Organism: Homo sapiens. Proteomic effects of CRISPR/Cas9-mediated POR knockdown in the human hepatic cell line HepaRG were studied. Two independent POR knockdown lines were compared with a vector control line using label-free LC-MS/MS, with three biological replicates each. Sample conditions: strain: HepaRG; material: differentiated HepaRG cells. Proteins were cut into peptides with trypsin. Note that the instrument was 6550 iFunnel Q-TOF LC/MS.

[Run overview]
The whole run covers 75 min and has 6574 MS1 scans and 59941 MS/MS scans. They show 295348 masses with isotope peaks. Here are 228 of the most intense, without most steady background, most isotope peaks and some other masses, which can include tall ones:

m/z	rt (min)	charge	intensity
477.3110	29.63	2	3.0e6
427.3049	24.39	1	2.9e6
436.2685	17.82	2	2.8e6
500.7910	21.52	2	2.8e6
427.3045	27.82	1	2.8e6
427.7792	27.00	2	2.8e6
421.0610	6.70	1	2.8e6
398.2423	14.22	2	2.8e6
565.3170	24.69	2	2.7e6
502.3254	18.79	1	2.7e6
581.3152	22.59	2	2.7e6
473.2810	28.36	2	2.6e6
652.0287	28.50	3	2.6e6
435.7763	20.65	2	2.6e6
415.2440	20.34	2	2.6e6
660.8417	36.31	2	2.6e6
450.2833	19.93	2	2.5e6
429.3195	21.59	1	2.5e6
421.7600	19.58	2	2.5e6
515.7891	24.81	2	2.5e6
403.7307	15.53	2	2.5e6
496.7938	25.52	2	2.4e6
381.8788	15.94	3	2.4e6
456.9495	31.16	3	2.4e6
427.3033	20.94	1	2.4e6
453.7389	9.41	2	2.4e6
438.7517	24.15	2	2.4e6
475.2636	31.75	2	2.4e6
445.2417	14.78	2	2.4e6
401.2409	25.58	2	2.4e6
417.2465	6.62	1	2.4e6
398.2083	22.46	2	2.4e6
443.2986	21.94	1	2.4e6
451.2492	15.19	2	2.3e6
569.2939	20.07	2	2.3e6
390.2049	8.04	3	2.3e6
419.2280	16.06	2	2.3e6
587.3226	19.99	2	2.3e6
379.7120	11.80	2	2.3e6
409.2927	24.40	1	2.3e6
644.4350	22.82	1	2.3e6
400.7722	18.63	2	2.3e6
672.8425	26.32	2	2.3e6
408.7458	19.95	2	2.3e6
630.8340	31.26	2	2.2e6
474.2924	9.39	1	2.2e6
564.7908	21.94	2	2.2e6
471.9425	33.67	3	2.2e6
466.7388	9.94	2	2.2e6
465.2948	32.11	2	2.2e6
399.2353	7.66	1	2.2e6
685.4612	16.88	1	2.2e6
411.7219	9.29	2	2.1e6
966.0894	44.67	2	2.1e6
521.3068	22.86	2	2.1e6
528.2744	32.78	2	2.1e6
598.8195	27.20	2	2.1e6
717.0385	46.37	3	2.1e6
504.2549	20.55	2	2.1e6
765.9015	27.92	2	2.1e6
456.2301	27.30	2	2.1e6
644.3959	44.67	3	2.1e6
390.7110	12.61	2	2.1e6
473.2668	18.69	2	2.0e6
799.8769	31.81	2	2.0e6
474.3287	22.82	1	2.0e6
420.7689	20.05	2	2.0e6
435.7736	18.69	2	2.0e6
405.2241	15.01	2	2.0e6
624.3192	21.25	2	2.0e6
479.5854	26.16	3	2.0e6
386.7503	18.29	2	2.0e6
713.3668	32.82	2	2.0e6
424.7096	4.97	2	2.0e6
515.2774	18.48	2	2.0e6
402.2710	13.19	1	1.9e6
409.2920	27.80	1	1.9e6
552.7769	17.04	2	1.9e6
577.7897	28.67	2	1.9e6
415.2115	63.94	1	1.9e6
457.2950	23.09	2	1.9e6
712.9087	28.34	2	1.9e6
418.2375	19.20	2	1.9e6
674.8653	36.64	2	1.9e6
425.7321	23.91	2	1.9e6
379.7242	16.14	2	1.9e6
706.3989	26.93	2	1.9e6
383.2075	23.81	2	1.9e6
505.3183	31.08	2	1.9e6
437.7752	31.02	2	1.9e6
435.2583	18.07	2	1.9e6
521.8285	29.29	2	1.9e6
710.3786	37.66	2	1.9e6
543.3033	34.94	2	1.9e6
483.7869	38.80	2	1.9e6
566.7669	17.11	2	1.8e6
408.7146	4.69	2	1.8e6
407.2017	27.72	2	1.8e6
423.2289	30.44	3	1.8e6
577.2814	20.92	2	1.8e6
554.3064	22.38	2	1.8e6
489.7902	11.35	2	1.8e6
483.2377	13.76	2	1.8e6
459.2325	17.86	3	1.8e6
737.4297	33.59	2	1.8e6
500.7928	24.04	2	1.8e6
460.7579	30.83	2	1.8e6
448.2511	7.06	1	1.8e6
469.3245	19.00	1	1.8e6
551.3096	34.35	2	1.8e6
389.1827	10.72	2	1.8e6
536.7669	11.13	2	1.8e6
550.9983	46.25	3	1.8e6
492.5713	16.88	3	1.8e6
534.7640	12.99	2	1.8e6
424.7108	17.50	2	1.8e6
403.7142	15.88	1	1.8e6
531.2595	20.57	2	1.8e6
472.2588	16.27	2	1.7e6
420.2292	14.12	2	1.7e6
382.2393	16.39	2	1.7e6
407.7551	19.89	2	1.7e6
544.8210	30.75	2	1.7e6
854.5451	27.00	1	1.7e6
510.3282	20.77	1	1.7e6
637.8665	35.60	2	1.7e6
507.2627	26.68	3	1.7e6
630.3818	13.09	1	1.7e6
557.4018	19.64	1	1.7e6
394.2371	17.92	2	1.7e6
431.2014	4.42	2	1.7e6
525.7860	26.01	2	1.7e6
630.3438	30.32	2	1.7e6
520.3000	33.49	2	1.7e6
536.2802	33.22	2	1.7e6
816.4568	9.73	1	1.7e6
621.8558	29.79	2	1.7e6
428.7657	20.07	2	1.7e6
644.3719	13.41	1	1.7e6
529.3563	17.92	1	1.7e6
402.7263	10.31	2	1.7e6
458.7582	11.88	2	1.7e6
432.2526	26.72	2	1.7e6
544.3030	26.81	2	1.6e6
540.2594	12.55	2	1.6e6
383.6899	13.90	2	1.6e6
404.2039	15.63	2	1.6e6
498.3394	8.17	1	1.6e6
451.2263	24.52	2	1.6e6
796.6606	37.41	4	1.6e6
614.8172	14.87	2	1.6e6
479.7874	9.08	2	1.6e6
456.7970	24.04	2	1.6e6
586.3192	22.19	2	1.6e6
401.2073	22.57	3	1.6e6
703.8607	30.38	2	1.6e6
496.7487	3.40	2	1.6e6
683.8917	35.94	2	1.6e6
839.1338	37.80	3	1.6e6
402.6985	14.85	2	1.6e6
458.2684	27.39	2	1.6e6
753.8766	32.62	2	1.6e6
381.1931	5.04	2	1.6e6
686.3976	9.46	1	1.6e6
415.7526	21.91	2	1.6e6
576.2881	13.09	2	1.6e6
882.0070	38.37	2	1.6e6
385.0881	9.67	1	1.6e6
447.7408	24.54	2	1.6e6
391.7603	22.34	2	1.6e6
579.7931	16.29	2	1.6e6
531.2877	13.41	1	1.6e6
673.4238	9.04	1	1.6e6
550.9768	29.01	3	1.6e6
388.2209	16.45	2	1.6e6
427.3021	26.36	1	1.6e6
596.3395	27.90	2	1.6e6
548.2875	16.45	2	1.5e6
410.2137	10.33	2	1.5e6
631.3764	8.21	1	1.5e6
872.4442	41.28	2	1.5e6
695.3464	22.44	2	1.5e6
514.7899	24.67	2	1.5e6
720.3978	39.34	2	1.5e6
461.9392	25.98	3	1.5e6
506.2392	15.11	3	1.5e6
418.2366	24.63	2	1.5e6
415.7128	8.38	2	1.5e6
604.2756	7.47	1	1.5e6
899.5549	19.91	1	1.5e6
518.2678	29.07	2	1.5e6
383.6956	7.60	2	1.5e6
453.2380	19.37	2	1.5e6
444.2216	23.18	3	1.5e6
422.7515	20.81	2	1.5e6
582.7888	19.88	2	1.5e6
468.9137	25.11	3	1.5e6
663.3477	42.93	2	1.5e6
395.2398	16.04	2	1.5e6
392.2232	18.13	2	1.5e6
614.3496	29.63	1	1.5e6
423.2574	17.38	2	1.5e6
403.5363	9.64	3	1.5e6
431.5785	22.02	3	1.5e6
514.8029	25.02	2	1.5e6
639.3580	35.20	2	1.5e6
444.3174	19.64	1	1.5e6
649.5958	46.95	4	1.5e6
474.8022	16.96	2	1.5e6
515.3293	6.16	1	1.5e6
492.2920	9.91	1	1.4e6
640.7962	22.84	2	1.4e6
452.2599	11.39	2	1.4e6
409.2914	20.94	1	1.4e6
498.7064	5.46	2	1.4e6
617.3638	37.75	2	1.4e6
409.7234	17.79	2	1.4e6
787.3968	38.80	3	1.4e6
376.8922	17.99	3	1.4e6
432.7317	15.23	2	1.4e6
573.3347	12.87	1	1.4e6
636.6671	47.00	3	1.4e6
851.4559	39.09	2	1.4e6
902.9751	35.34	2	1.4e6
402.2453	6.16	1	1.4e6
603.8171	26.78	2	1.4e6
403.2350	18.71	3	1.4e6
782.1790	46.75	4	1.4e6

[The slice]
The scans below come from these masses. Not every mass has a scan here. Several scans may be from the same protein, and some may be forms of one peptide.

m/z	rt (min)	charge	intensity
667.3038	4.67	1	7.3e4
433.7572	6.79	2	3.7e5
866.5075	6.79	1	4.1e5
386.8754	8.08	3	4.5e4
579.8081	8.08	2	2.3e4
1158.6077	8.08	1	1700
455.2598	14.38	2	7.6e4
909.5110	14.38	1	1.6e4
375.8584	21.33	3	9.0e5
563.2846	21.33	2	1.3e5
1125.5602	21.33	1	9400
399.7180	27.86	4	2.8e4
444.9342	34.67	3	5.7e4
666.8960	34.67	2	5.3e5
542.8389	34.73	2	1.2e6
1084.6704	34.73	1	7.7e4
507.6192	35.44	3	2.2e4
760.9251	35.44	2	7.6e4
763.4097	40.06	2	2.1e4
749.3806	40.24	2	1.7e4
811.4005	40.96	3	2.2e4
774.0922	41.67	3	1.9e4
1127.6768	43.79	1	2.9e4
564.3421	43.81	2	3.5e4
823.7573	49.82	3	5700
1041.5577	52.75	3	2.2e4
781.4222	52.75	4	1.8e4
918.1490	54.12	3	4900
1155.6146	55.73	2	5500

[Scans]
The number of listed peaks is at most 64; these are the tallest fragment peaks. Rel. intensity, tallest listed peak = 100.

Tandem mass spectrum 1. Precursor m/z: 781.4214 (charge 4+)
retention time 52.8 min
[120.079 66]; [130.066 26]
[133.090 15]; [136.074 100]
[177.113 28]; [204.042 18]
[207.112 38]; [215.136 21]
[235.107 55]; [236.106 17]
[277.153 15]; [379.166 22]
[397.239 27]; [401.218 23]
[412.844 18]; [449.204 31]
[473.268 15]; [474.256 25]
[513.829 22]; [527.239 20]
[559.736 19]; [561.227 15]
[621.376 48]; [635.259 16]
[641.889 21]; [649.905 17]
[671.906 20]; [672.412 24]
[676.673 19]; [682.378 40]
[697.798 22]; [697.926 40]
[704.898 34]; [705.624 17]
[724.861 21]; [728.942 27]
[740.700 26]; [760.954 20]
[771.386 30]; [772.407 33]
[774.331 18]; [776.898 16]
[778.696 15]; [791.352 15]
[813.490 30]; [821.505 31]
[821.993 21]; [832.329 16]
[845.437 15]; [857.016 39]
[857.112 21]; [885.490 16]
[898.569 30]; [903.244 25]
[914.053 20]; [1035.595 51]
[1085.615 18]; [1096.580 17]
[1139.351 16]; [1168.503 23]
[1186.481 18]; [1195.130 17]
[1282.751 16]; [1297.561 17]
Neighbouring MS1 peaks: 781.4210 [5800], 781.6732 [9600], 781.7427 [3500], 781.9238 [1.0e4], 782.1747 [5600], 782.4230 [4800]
Likeliest peptide: YAVDDVQYVDEIASVLTSQKPSVLLTLR
Reliability: 90%
Protein: Xaa-Pro dipeptidase (PEPD, P12955)
Fragment annotation:
ion	m/z
immonium Y	136.074
a2	207.112
b2	235.107
b4	449.204
y9++	513.829
y11++	621.376
y12++	671.906
y12++ M+1	672.412
b7-NH3	774.331
b7	791.352
y15++	821.505
y16++	857.016
y8	898.569
y19++	1035.595
b10	1168.503
b11	1297.561

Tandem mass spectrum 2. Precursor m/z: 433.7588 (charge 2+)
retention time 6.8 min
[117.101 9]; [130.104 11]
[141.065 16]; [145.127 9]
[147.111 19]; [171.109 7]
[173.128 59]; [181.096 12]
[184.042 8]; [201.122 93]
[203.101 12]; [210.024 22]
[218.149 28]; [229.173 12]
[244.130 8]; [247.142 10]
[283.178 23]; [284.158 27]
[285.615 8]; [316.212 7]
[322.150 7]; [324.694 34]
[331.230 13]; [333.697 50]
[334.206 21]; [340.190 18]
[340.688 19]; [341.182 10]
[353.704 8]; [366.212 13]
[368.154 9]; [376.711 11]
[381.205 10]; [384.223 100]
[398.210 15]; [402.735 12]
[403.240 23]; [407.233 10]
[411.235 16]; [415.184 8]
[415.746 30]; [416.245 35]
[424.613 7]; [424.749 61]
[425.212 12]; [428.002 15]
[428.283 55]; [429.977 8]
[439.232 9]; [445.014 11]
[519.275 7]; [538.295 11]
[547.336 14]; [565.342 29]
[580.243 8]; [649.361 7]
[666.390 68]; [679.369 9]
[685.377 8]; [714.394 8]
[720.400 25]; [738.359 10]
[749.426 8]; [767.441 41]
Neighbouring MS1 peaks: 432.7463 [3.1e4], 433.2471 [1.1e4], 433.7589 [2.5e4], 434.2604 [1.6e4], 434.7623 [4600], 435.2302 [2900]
Likeliest peptide: VTTHPLAK
Reliability: 99%
Protein: Parkinson disease protein 7 (PARK7, Q99497)
Fragment annotation:
ion	m/z
y1	147.111
a2	173.128
b2	201.122
TT internal	203.101
y2	218.149
y5++	283.178
b3-H2O	284.158
y6-H2O++	324.694
y3	331.230
y6++	333.697
y7++	384.223
a4	411.235
parent-H2O++	424.749
y4	428.283
b4	439.232
y5	565.342
b6	649.361
y6	666.390
b7	720.400
y7-H2O	749.426
y7	767.441

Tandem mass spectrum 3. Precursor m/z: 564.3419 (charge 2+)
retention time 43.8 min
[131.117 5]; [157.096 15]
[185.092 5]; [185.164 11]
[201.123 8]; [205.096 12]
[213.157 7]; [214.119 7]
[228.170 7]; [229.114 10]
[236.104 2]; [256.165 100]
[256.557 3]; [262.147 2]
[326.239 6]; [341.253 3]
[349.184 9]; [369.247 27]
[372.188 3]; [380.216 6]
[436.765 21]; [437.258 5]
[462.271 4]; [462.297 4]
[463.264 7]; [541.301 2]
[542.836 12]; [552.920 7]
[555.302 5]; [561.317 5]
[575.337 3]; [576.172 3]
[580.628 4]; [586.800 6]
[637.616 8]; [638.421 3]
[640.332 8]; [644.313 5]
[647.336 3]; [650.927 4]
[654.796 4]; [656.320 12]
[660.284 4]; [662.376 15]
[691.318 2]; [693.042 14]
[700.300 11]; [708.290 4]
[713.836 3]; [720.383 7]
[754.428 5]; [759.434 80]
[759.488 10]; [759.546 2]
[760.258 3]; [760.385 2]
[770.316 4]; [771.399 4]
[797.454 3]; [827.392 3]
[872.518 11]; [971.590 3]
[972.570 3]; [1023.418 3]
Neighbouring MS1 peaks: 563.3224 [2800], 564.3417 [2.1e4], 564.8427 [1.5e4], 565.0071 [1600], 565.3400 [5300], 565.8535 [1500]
Likeliest peptide: [Carbamyl]-LVLPSLISSR
Reliability: 85%
Protein: Methanethiol oxidase (SELENBP1, Q13228)
Fragment annotation:
ion	m/z
b1	157.096
PS internal	185.092
SL internal	201.123
a2	228.170
b2	256.165
y2	262.147
a3	341.253
y3	349.184
b3	369.247
y7++	380.216
y8++	436.765
y4	462.271
y6	662.376
y7	759.434
y8	872.518
y9	971.590

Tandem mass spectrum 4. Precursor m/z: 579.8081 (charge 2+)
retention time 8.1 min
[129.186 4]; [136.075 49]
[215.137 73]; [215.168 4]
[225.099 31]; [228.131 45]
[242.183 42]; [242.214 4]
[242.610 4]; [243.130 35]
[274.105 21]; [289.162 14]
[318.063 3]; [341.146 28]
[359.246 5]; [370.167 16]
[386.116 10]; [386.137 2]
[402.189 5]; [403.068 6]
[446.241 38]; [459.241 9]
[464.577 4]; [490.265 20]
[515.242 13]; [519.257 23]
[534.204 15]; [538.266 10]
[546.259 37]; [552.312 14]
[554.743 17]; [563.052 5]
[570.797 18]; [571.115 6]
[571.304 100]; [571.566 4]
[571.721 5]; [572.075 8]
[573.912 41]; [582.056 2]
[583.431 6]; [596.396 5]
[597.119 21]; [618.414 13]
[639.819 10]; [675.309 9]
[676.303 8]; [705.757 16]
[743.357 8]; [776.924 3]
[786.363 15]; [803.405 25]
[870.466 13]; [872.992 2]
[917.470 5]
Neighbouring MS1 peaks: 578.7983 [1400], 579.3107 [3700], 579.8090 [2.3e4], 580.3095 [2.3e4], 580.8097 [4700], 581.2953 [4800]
Likeliest peptide: EILKEQENR
Reliability: 98%
Protein: Parkinson disease protein 7 (PARK7, Q99497)
Fragment annotation:
ion	m/z
a2	215.137
b2	243.130
y2	289.162
y4	546.259
parent-H2O++	570.797
parent-NH3++	571.304
y5	675.309
y6-NH3	786.363
y6	803.405
b7	870.466

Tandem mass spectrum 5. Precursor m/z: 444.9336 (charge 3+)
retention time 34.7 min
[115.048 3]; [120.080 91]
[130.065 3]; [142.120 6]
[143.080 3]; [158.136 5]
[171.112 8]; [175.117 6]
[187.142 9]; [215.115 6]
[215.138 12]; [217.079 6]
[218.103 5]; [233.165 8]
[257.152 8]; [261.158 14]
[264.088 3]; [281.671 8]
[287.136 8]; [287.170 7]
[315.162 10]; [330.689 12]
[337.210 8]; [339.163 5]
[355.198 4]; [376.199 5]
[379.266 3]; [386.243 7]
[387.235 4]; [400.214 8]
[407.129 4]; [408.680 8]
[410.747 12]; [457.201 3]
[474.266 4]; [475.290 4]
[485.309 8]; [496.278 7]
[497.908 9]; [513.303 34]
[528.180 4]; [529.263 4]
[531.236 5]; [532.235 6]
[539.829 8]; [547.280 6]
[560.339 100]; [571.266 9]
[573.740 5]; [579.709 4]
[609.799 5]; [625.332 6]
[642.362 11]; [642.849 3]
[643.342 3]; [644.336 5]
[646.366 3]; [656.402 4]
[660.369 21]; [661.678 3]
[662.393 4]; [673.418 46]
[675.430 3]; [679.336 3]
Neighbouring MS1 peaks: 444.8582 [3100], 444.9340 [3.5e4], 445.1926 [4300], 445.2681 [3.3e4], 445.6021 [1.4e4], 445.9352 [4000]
Likeliest peptide: LTGQLFLGGSIVK
Reliability: 90%
Protein: Methanethiol oxidase (SELENBP1, Q13228)
Fragment annotation:
ion	m/z
GG internal	115.048
immonium F	120.080
LG internal	171.112
a2	187.142
b2	215.138
LF-CO internal	233.165
LF internal	261.158
LGGS internal	315.162
y7++	337.210
b4	400.214
y8++	410.747
y5-H2O	485.309
b5-NH3	496.278
b5	513.303
y6	560.339
b6-H2O	642.362
b6-NH3	643.342
y7-NH3	656.402
b6	660.369
y7	673.418

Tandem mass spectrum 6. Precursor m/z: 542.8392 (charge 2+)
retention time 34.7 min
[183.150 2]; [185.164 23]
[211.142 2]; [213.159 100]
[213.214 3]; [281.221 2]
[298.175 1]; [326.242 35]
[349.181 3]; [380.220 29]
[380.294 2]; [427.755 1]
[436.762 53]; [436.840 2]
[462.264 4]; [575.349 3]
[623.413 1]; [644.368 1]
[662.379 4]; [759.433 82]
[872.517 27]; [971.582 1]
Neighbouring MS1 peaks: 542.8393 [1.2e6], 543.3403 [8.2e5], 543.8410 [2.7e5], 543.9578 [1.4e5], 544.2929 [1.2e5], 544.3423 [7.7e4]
Compared with scan 3, this peptide measures about 43.01 Da lighter. Shared peaks include scan 3's y3, y4, y6, y7, y7++, y8, y8++ and y9. Shifted by that mass: scan 3's b2 to 213.159, b3 to 326.242.
Likeliest peptide: LVLPSLISSR
Reliability: 99%
Protein: Methanethiol oxidase (SELENBP1, Q13228)
Fragment annotation:
ion	m/z
LP-CO internal	183.150
a2	185.164
LP internal	211.142
b2	213.159
LPS internal	298.175
b3	326.242
y3	349.181
y7++	380.220
y8-H2O++	427.755
y8++	436.762
y4	462.264
y5	575.349
b6	623.413
y6-H2O	644.368
y6	662.379
y7	759.433
y8	872.517
y9	971.582

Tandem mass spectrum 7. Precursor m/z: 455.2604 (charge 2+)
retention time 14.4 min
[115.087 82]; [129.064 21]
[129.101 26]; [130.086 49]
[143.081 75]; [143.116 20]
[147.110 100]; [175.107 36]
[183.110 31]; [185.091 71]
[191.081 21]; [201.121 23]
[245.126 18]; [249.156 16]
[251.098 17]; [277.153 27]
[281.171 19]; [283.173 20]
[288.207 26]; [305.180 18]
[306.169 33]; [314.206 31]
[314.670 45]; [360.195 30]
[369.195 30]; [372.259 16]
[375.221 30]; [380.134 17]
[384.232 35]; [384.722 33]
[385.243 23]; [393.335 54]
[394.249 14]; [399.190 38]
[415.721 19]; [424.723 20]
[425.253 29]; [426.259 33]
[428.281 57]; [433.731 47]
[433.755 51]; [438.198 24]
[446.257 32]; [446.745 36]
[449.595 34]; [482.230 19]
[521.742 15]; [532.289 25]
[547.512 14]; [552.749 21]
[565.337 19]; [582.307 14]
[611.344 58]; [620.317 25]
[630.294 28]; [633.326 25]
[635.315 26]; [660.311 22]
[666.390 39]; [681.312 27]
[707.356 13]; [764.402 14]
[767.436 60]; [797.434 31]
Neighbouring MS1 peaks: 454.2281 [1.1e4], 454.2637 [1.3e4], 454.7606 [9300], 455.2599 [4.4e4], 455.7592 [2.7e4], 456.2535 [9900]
Compared with scan 2, the neutral mass is about 43.00 Da heavier. Shared peaks include scan 2's y1, y4, y5, y5++, y6 and y7. Shifted by that mass: that scan's b4 to 482.230.
Likeliest peptide: [Carbamyl]-VTTHPLAK
Reliability: 90%
Protein: Parkinson disease protein 7 (PARK7, Q99497)
Fragment annotation:
ion	m/z
a1	115.087
y1-H2O	129.101
y1-NH3	130.086
b1	143.081
y1	147.110
y2-NH3	201.121
y5++	283.173
y3-NH3	314.206
y7-H2O++	375.221
y4	428.281
parent-H2O++	446.257
parent-NH3++	446.745
b4	482.230
y5	565.337
y6	666.390
y7	767.436

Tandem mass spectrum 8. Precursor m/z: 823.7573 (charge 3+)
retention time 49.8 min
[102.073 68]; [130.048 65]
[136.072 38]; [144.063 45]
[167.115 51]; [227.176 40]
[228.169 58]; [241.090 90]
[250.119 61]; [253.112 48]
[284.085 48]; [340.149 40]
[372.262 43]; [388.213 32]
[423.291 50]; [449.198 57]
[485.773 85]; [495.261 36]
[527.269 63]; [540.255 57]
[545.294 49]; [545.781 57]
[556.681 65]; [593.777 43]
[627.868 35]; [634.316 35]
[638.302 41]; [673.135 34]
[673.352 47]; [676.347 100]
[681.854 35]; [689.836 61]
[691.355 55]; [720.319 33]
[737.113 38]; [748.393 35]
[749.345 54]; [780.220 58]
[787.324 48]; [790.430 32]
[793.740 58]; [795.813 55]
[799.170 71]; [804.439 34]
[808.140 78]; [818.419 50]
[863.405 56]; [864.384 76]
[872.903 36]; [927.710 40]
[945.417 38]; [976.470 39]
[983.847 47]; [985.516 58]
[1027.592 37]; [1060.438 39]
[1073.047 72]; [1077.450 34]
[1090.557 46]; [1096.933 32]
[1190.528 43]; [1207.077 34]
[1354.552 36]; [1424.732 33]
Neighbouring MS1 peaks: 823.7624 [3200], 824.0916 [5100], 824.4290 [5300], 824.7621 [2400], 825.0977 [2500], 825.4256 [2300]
Likeliest peptide: STQVPHFLLEDLLLNEWEASK
Reliability: 60%
Protein: ATP-dependent RNA helicase DHX29 (DHX29, Q7Z478), if the peptide is right
Fragment annotation:
ion	m/z
b5-H2O	495.261
b11++	634.316
b12-H2O++	681.854
y6	749.345
y7	863.405
y8	976.470

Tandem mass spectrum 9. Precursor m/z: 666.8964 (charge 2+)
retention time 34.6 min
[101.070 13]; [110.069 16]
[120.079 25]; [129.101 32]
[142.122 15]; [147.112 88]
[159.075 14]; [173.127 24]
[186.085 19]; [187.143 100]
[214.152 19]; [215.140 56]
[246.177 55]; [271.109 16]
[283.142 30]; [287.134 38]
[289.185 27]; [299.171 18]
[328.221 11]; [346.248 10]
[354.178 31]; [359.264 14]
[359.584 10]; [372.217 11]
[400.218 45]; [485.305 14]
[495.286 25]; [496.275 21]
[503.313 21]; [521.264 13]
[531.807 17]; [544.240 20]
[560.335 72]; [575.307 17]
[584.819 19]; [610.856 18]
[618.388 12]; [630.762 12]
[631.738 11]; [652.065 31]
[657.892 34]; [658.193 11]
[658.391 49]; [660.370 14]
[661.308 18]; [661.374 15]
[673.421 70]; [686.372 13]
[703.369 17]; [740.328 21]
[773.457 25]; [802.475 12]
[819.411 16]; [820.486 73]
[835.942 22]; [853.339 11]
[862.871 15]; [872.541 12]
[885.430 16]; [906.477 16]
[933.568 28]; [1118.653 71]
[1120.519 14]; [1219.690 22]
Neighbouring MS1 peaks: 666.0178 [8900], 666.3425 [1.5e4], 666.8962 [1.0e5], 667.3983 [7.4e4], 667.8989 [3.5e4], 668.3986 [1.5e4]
Same neutral mass as scan 5, in a different charge state and at about the same time. Recurring here: scan 5's b2, b4, b6, y6 and y7.
Likeliest peptide: LTGQLFLGGSIVK
Reliability: 99%
Protein: Methanethiol oxidase (SELENBP1, Q13228)
Fragment annotation:
ion	m/z
immonium Q	101.070
immonium F	120.079
y1-H2O	129.101
y1	147.112
TG internal	159.075
GQ internal	186.085
a2	187.143
b2	215.140
y2	246.177
TGQ internal	287.134
GQL internal	299.171
y3	359.264
b4	400.218
y5-H2O	485.305
b5-H2O	495.286
b5-NH3	496.275
y5	503.313
y6	560.335
parent-H2O++	657.892
parent-NH3++	658.391
b6	660.370
y7	673.421
b7	773.457
y8-H2O	802.475
y8	820.486
y9	933.568
y11	1118.653
y12	1219.690

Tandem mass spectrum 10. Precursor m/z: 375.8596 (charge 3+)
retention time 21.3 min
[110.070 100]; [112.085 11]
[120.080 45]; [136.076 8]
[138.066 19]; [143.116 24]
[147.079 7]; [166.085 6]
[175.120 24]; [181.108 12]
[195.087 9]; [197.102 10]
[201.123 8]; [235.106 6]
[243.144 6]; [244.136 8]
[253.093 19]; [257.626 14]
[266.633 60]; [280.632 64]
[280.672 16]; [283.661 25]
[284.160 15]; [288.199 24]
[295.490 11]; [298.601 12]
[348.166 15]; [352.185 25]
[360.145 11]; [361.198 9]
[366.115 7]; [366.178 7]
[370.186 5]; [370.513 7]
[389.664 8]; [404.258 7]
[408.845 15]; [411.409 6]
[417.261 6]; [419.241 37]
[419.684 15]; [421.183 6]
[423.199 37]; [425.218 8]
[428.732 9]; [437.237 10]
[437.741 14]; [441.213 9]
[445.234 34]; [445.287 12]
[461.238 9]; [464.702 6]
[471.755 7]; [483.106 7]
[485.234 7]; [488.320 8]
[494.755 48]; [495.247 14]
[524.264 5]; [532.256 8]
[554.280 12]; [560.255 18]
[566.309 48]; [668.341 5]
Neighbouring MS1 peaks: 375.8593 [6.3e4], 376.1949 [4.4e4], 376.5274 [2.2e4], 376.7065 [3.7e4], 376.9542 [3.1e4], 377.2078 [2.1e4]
Likeliest peptide: HDLGHFMLR
Reliability: 99%
Protein: Flavin reductase (NADPH) (BLVRB, P30043)
Fragment annotation:
ion	m/z
immonium H	110.070
immonium F	120.080
y1	175.120
GH internal	195.087
b2	253.093
b5++	280.632
y4++	283.661
y2	288.199
b3-H2O	348.166
y5++	352.185
b3	366.178
parent-NH3+++	370.186
y3	419.241
b7++	419.684
b4	423.199
y7-NH3++	428.732
y7++	437.237
y8++	494.755
b5	560.255
y4	566.309

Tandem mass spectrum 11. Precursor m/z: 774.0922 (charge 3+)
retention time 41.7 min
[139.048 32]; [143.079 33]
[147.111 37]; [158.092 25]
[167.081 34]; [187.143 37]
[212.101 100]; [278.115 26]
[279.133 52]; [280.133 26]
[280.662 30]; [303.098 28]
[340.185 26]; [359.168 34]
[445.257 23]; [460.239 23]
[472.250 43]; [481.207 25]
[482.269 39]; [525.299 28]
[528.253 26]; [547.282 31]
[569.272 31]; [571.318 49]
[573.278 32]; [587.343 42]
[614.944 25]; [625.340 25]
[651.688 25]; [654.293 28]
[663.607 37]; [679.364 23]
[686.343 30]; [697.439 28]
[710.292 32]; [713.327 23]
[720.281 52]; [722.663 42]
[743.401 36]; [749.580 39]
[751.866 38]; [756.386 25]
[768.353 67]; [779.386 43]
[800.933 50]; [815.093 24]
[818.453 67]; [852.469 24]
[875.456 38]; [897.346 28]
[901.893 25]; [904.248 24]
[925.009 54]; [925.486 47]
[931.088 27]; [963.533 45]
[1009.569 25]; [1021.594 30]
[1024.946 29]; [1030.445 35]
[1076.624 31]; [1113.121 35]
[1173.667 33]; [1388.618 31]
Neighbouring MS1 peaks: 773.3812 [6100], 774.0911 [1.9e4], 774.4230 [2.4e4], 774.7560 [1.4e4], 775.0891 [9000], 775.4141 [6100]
Likeliest peptide: PNFLVDFGKEPLGPALAHELR
Reliability: 90%
Protein: Methanethiol oxidase (SELENBP1, Q13228)
Fragment annotation:
ion	m/z
y1-NH3	158.092
b2	212.101
EPL internal	340.185
b3	359.168
b4	472.250
y9++	482.269
b5	571.318
y11++	587.343
y5	625.340
b12++	679.364
b6	686.343
b14++	756.386
y16++	875.456
y17++	925.009
y9	963.533
y10	1076.624
y11	1173.667

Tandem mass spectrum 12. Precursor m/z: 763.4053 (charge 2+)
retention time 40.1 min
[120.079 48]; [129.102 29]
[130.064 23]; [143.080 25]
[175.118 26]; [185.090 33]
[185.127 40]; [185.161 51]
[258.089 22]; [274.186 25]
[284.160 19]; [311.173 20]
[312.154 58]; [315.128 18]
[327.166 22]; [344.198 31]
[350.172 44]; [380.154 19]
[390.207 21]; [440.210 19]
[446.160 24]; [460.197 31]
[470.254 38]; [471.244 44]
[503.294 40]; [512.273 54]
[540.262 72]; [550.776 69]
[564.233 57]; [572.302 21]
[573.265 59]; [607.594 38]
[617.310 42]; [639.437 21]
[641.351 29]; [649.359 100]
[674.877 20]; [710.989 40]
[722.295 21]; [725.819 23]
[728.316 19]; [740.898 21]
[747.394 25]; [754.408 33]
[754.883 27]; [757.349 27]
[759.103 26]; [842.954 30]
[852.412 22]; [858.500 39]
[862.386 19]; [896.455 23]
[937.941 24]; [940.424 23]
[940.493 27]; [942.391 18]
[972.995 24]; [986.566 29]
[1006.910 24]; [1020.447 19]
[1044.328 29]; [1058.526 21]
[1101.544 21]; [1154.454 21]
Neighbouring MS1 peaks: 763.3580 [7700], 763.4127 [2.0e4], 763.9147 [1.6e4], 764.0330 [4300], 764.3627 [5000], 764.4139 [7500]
Likeliest peptide: DLPDVQELITQVR
Reliability: 90%
Protein: Signal recognition particle subunit SRP68 (SRP68, Q9UHB9)
Fragment annotation:
ion	m/z
y1	175.118
y2	274.186
y4	503.294
b5	540.262
y11++	649.359
parent-H2O++	754.408
y7	858.500
y8	986.566

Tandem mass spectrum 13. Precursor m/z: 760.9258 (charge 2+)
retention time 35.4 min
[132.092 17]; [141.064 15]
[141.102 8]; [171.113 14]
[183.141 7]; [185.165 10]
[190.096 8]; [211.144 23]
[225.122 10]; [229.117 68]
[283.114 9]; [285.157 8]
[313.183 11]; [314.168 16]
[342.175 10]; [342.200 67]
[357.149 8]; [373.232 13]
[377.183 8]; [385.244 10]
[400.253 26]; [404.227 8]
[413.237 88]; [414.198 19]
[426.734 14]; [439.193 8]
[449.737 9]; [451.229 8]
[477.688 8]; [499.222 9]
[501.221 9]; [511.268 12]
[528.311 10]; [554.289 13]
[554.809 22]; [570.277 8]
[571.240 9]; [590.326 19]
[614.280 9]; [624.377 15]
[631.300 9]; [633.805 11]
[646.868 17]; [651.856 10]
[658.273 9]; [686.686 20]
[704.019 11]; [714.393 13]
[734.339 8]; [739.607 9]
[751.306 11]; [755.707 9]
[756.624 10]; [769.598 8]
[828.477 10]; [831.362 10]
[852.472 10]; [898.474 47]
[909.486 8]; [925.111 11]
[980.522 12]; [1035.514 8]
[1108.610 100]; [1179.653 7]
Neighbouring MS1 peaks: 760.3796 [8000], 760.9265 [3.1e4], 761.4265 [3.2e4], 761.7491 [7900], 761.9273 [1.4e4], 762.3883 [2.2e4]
Likeliest peptide: VELAPLPSWQPVGK
Reliability: 99%
Protein: Intercellular adhesion molecule 1 (ICAM1, P05362)
Fragment annotation:
ion	m/z
PL internal	211.144
b2	229.117
ELA internal	314.168
b3	342.200
a4	385.244
y4	400.253
b4	413.237
y8++	449.737
WQPV internal	511.268
y5	528.311
y10++	554.809
y11++	590.326
y12++	646.868
y6	714.393
y8	898.474
y10	1108.610
y11	1179.653

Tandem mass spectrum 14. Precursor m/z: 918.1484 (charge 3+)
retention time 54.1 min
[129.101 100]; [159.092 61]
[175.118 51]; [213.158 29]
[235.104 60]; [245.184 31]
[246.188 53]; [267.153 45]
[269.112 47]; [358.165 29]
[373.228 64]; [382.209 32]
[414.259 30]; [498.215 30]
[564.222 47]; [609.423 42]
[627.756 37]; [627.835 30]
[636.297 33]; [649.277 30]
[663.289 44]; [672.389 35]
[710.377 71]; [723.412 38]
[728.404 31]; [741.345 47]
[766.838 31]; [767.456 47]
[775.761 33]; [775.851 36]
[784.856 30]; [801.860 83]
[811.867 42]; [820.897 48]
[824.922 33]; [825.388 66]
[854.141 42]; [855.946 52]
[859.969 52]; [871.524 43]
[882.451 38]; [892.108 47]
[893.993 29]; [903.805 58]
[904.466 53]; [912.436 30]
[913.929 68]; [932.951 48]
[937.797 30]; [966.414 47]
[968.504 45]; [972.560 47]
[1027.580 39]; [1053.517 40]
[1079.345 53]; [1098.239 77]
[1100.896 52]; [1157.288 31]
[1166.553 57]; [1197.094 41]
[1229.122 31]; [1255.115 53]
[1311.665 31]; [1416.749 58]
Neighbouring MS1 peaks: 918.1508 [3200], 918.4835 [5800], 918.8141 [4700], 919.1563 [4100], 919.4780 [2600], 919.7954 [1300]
Likeliest peptide: YAVDDVQYVDEIASVLTSQKPSVLL
Reliability: 90%
Protein: Xaa-Pro dipeptidase (PEPD, P12955)
Fragment annotation:
ion	m/z
b2	235.104
y2	245.184
b5	564.222
b6	663.289
y7-NH3	767.456
y8	871.524
y9	972.560

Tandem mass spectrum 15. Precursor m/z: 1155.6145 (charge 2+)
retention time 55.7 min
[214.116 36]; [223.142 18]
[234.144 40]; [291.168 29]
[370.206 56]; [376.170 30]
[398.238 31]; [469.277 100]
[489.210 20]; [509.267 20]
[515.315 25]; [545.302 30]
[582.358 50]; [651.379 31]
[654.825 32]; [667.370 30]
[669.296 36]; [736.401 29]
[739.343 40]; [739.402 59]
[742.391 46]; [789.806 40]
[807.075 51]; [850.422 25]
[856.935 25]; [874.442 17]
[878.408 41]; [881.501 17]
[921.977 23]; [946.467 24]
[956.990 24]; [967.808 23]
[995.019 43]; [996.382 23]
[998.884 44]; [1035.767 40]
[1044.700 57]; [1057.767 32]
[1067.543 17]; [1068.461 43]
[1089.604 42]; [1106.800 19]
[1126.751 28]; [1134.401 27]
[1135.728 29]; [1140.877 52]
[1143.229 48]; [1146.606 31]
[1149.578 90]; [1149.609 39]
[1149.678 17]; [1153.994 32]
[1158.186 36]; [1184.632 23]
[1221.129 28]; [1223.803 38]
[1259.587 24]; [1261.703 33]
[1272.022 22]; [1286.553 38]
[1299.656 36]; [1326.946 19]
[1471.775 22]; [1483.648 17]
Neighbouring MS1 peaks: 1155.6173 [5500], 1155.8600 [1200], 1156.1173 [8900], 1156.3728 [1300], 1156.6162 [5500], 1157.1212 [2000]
Likeliest peptide: [Carbamyl]-GLIAAIC[Carbamidomethyl]AGPTALLAHEIGFGSK
Reliability: 40%
Protein: Parkinson disease protein 7 (PARK7, Q99497), if the peptide is right
Fragment annotation:
ion	m/z
b2	214.116
y2	234.144
y3	291.168
b4	398.238
b5	469.277
b6	582.358
b7	742.391
y8	874.442
y19++	956.990
parent-H2O++	1146.606

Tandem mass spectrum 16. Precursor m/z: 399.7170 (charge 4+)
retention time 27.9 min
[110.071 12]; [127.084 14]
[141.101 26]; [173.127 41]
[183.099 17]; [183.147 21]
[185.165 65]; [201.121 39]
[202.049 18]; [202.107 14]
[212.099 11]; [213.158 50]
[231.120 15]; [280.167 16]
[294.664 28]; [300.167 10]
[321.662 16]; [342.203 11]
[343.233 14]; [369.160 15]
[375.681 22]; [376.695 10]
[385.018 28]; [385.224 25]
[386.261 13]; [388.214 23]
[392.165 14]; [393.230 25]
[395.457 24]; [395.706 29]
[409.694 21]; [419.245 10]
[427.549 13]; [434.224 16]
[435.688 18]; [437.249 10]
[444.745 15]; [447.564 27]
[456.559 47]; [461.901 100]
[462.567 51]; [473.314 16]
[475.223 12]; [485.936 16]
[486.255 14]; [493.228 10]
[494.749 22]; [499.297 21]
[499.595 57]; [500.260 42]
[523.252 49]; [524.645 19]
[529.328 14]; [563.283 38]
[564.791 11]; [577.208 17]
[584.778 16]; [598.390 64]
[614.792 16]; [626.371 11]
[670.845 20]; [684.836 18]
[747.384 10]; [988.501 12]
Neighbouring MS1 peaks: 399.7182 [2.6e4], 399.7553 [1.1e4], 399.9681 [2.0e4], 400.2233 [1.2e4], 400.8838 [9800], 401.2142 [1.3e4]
Likeliest peptide: [Carbamyl]-VISKHDLGHFMLR
Reliability: 50%
Could also be: VISK[Carbamyl]HDLGHFMLR, probability 35%
Protein: Flavin reductase (NADPH) (BLVRB, P30043)
Fragment annotation under the best match:
ion	m/z
immonium H	110.071
parent-NH3++++	395.457
parent-NH3++++ M+1	395.706
y3	419.245
y7++	437.249
y11+++	447.564
y8++	494.749
y9++	563.283
y11++	670.845
y8	988.501

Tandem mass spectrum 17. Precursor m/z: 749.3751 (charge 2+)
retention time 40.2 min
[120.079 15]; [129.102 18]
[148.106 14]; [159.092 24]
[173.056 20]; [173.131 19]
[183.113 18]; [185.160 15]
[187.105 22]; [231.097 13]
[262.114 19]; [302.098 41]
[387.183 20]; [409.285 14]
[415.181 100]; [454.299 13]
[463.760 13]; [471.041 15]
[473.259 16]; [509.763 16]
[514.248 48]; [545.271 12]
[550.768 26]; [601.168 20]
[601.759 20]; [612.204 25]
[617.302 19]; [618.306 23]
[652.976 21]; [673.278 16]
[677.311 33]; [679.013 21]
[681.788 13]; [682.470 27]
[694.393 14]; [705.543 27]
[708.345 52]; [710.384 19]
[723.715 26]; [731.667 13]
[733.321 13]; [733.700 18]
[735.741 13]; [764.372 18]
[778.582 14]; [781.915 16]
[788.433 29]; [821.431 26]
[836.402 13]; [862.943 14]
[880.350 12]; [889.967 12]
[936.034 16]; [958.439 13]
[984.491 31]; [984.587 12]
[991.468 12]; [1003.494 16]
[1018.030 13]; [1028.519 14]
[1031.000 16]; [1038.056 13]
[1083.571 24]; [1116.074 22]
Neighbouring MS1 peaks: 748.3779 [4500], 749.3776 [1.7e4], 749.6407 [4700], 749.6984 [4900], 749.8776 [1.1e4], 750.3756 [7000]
Likeliest peptide: [Carbamyl]-EEIVYLPC[Carbamidomethyl]IYR
Reliability: 90%
Protein: Methanethiol oxidase (SELENBP1, Q13228)
Fragment annotation:
ion	m/z
b1	173.056
b2	302.098
a3	387.183
b3	415.181
b4	514.248
b5	677.311
y5	708.345
y6	821.431
y7	984.491
y8	1083.571

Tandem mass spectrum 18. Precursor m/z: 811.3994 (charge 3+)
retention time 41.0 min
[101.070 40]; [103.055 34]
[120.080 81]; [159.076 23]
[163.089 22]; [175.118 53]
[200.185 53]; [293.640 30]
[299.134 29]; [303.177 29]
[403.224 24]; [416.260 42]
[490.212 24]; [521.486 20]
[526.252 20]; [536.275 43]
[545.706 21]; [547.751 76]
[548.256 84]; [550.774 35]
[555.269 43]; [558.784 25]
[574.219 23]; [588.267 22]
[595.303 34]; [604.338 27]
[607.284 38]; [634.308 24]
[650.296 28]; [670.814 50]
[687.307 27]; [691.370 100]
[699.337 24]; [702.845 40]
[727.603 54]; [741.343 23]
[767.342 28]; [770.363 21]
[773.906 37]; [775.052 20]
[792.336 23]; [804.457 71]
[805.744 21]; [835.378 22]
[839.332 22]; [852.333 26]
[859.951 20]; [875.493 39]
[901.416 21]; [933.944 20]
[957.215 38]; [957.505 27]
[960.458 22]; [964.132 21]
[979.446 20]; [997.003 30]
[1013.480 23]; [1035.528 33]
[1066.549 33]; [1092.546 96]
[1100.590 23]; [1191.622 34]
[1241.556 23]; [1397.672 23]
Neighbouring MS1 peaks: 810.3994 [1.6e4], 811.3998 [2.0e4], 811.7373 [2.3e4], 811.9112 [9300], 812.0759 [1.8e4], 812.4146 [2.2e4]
Likeliest peptide: [Carbamyl]-FLHNPDAAQGFVGC[Carbamidomethyl]ALSSTIQR
Reliability: 75%
Protein: Methanethiol oxidase (SELENBP1, Q13228), if the peptide is right
Fragment annotation:
ion	m/z
immonium Q	101.070
immonium F	120.080
a1	163.089
y1	175.118
y2	303.177
y3	416.260
b10++	547.751
b10++ M+1	548.256
b4	555.269
y5	604.338
b5-H2O	634.308
b12++	670.814
y6	691.370
b13++	699.337
b6	767.342
y7	804.457
y8	875.493
y9	1035.528
y10	1092.546
y11	1191.622
b11	1241.556
b13	1397.672

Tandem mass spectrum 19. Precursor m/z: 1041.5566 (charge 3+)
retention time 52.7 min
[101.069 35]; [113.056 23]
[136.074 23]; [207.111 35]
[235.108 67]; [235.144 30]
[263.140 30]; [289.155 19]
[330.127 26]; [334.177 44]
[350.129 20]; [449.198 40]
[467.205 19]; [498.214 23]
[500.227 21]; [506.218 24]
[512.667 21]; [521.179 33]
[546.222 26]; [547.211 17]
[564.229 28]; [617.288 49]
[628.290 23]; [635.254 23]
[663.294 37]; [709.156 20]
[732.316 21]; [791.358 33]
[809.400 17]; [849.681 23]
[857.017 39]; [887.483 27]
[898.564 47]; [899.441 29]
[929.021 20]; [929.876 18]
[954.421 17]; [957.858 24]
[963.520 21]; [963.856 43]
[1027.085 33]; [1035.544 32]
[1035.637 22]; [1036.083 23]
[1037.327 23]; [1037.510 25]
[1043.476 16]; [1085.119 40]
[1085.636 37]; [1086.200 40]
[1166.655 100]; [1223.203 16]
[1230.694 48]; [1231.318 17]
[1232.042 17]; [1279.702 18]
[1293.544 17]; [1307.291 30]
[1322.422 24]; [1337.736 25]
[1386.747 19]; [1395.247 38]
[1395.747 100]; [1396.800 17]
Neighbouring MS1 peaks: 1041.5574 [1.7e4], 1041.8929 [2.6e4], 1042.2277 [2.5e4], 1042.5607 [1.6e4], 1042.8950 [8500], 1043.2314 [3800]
Same neutral mass as scan 1, in a different charge state and at about the same time. Shared peaks include scan 1's b2, b4, b7, y8 and y16++.
Likeliest peptide: YAVDDVQYVDEIASVLTSQKPSVLLTLR
Reliability: 90%
Protein: Xaa-Pro dipeptidase (PEPD, P12955)
Fragment annotation:
ion	m/z
immonium Y	136.074
a2	207.111
b2	235.108
YV-CO internal	235.144
YV internal	263.140
VDD internal	330.127
b3	334.177
b4	449.198
b5-H2O	546.222
b5	564.229
b6	663.294
b7	791.358
y16++	857.017
y8	898.564
b8	954.421
y26+++	963.520
y26+++ M+1	963.856
y19-NH3++	1027.085
parent-H2O+++	1035.544
y20++	1085.119
y21++	1166.655
y22++	1230.694
y24++	1337.736
y25-NH3++	1386.747
y25++	1395.247
y25++ M+1	1395.747

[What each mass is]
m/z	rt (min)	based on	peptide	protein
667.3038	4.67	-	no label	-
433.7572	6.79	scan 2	VTTHPLAK	PARK7
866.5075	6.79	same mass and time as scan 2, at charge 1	VTTHPLAK	PARK7
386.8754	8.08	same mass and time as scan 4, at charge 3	EILKEQENR	PARK7
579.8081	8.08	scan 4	EILKEQENR	PARK7
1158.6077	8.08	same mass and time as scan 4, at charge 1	EILKEQENR	PARK7
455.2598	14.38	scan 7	[Carbamyl]-VTTHPLAK	PARK7
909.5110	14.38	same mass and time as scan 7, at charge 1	[Carbamyl]-VTTHPLAK	PARK7
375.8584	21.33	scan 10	HDLGHFMLR	BLVRB
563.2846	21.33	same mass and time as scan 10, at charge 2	HDLGHFMLR	BLVRB
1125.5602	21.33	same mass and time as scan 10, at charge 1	HDLGHFMLR	BLVRB
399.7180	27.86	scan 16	[Carbamyl]-VISKHDLGHFMLR (site uncertain)	BLVRB
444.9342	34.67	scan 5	LTGQLFLGGSIVK	SELENBP1
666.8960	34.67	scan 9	LTGQLFLGGSIVK	SELENBP1
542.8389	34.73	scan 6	LVLPSLISSR	SELENBP1
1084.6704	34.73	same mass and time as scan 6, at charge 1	LVLPSLISSR	SELENBP1
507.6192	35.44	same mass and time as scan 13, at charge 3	VELAPLPSWQPVGK	ICAM1
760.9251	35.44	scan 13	VELAPLPSWQPVGK	ICAM1
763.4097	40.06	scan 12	DLPDVQELITQVR	SRP68
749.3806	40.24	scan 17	[Carbamyl]-EEIVYLPC[Carbamidomethyl]IYR	SELENBP1
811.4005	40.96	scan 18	[Carbamyl]-FLHNPDAAQGFVGC[Carbamidomethyl]ALSSTIQR (uncertain)	SELENBP1, if the peptide is right
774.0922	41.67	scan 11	PNFLVDFGKEPLGPALAHELR	SELENBP1
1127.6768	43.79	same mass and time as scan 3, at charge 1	[Carbamyl]-LVLPSLISSR	SELENBP1
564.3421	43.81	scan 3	[Carbamyl]-LVLPSLISSR	SELENBP1
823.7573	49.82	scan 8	STQVPHFLLEDLLLNEWEASK (uncertain)	DHX29, if the peptide is right
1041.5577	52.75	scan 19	YAVDDVQYVDEIASVLTSQKPSVLLTLR	PEPD
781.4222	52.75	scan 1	YAVDDVQYVDEIASVLTSQKPSVLLTLR	PEPD
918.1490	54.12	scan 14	YAVDDVQYVDEIASVLTSQKPSVLL	PEPD
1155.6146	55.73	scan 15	[Carbamyl]-GLIAAIC[Carbamidomethyl]AGPTALLAHEIGFGSK (only a guess)	PARK7, if the peptide is right

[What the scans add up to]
- Scans 1, 14 and 19: 2 peptides of Xaa-Pro dipeptidase (PEPD, P12955). These scans cover residues 121-148 of its 493 residues.
- Scans 2, 4 and 7: 2 peptides of Parkinson disease protein 7 (PARK7, Q99497). These scans cover residues 90-98 and 123-130 of its 189 residues. Scan 15 may belong here too.
- Scans 3, 5, 6, 9, 11 and 17: 4 peptides of Methanethiol oxidase (SELENBP1, Q13228). These scans cover residues 24-34, 94-103, 345-357 and 440-460 of its 472 residues. Scan 18 may belong here too.
- Scans 10 and 16: 2 peptides of Flavin reductase (NADPH) (BLVRB, P30043). These scans cover residues 175-187 of its 206 residues.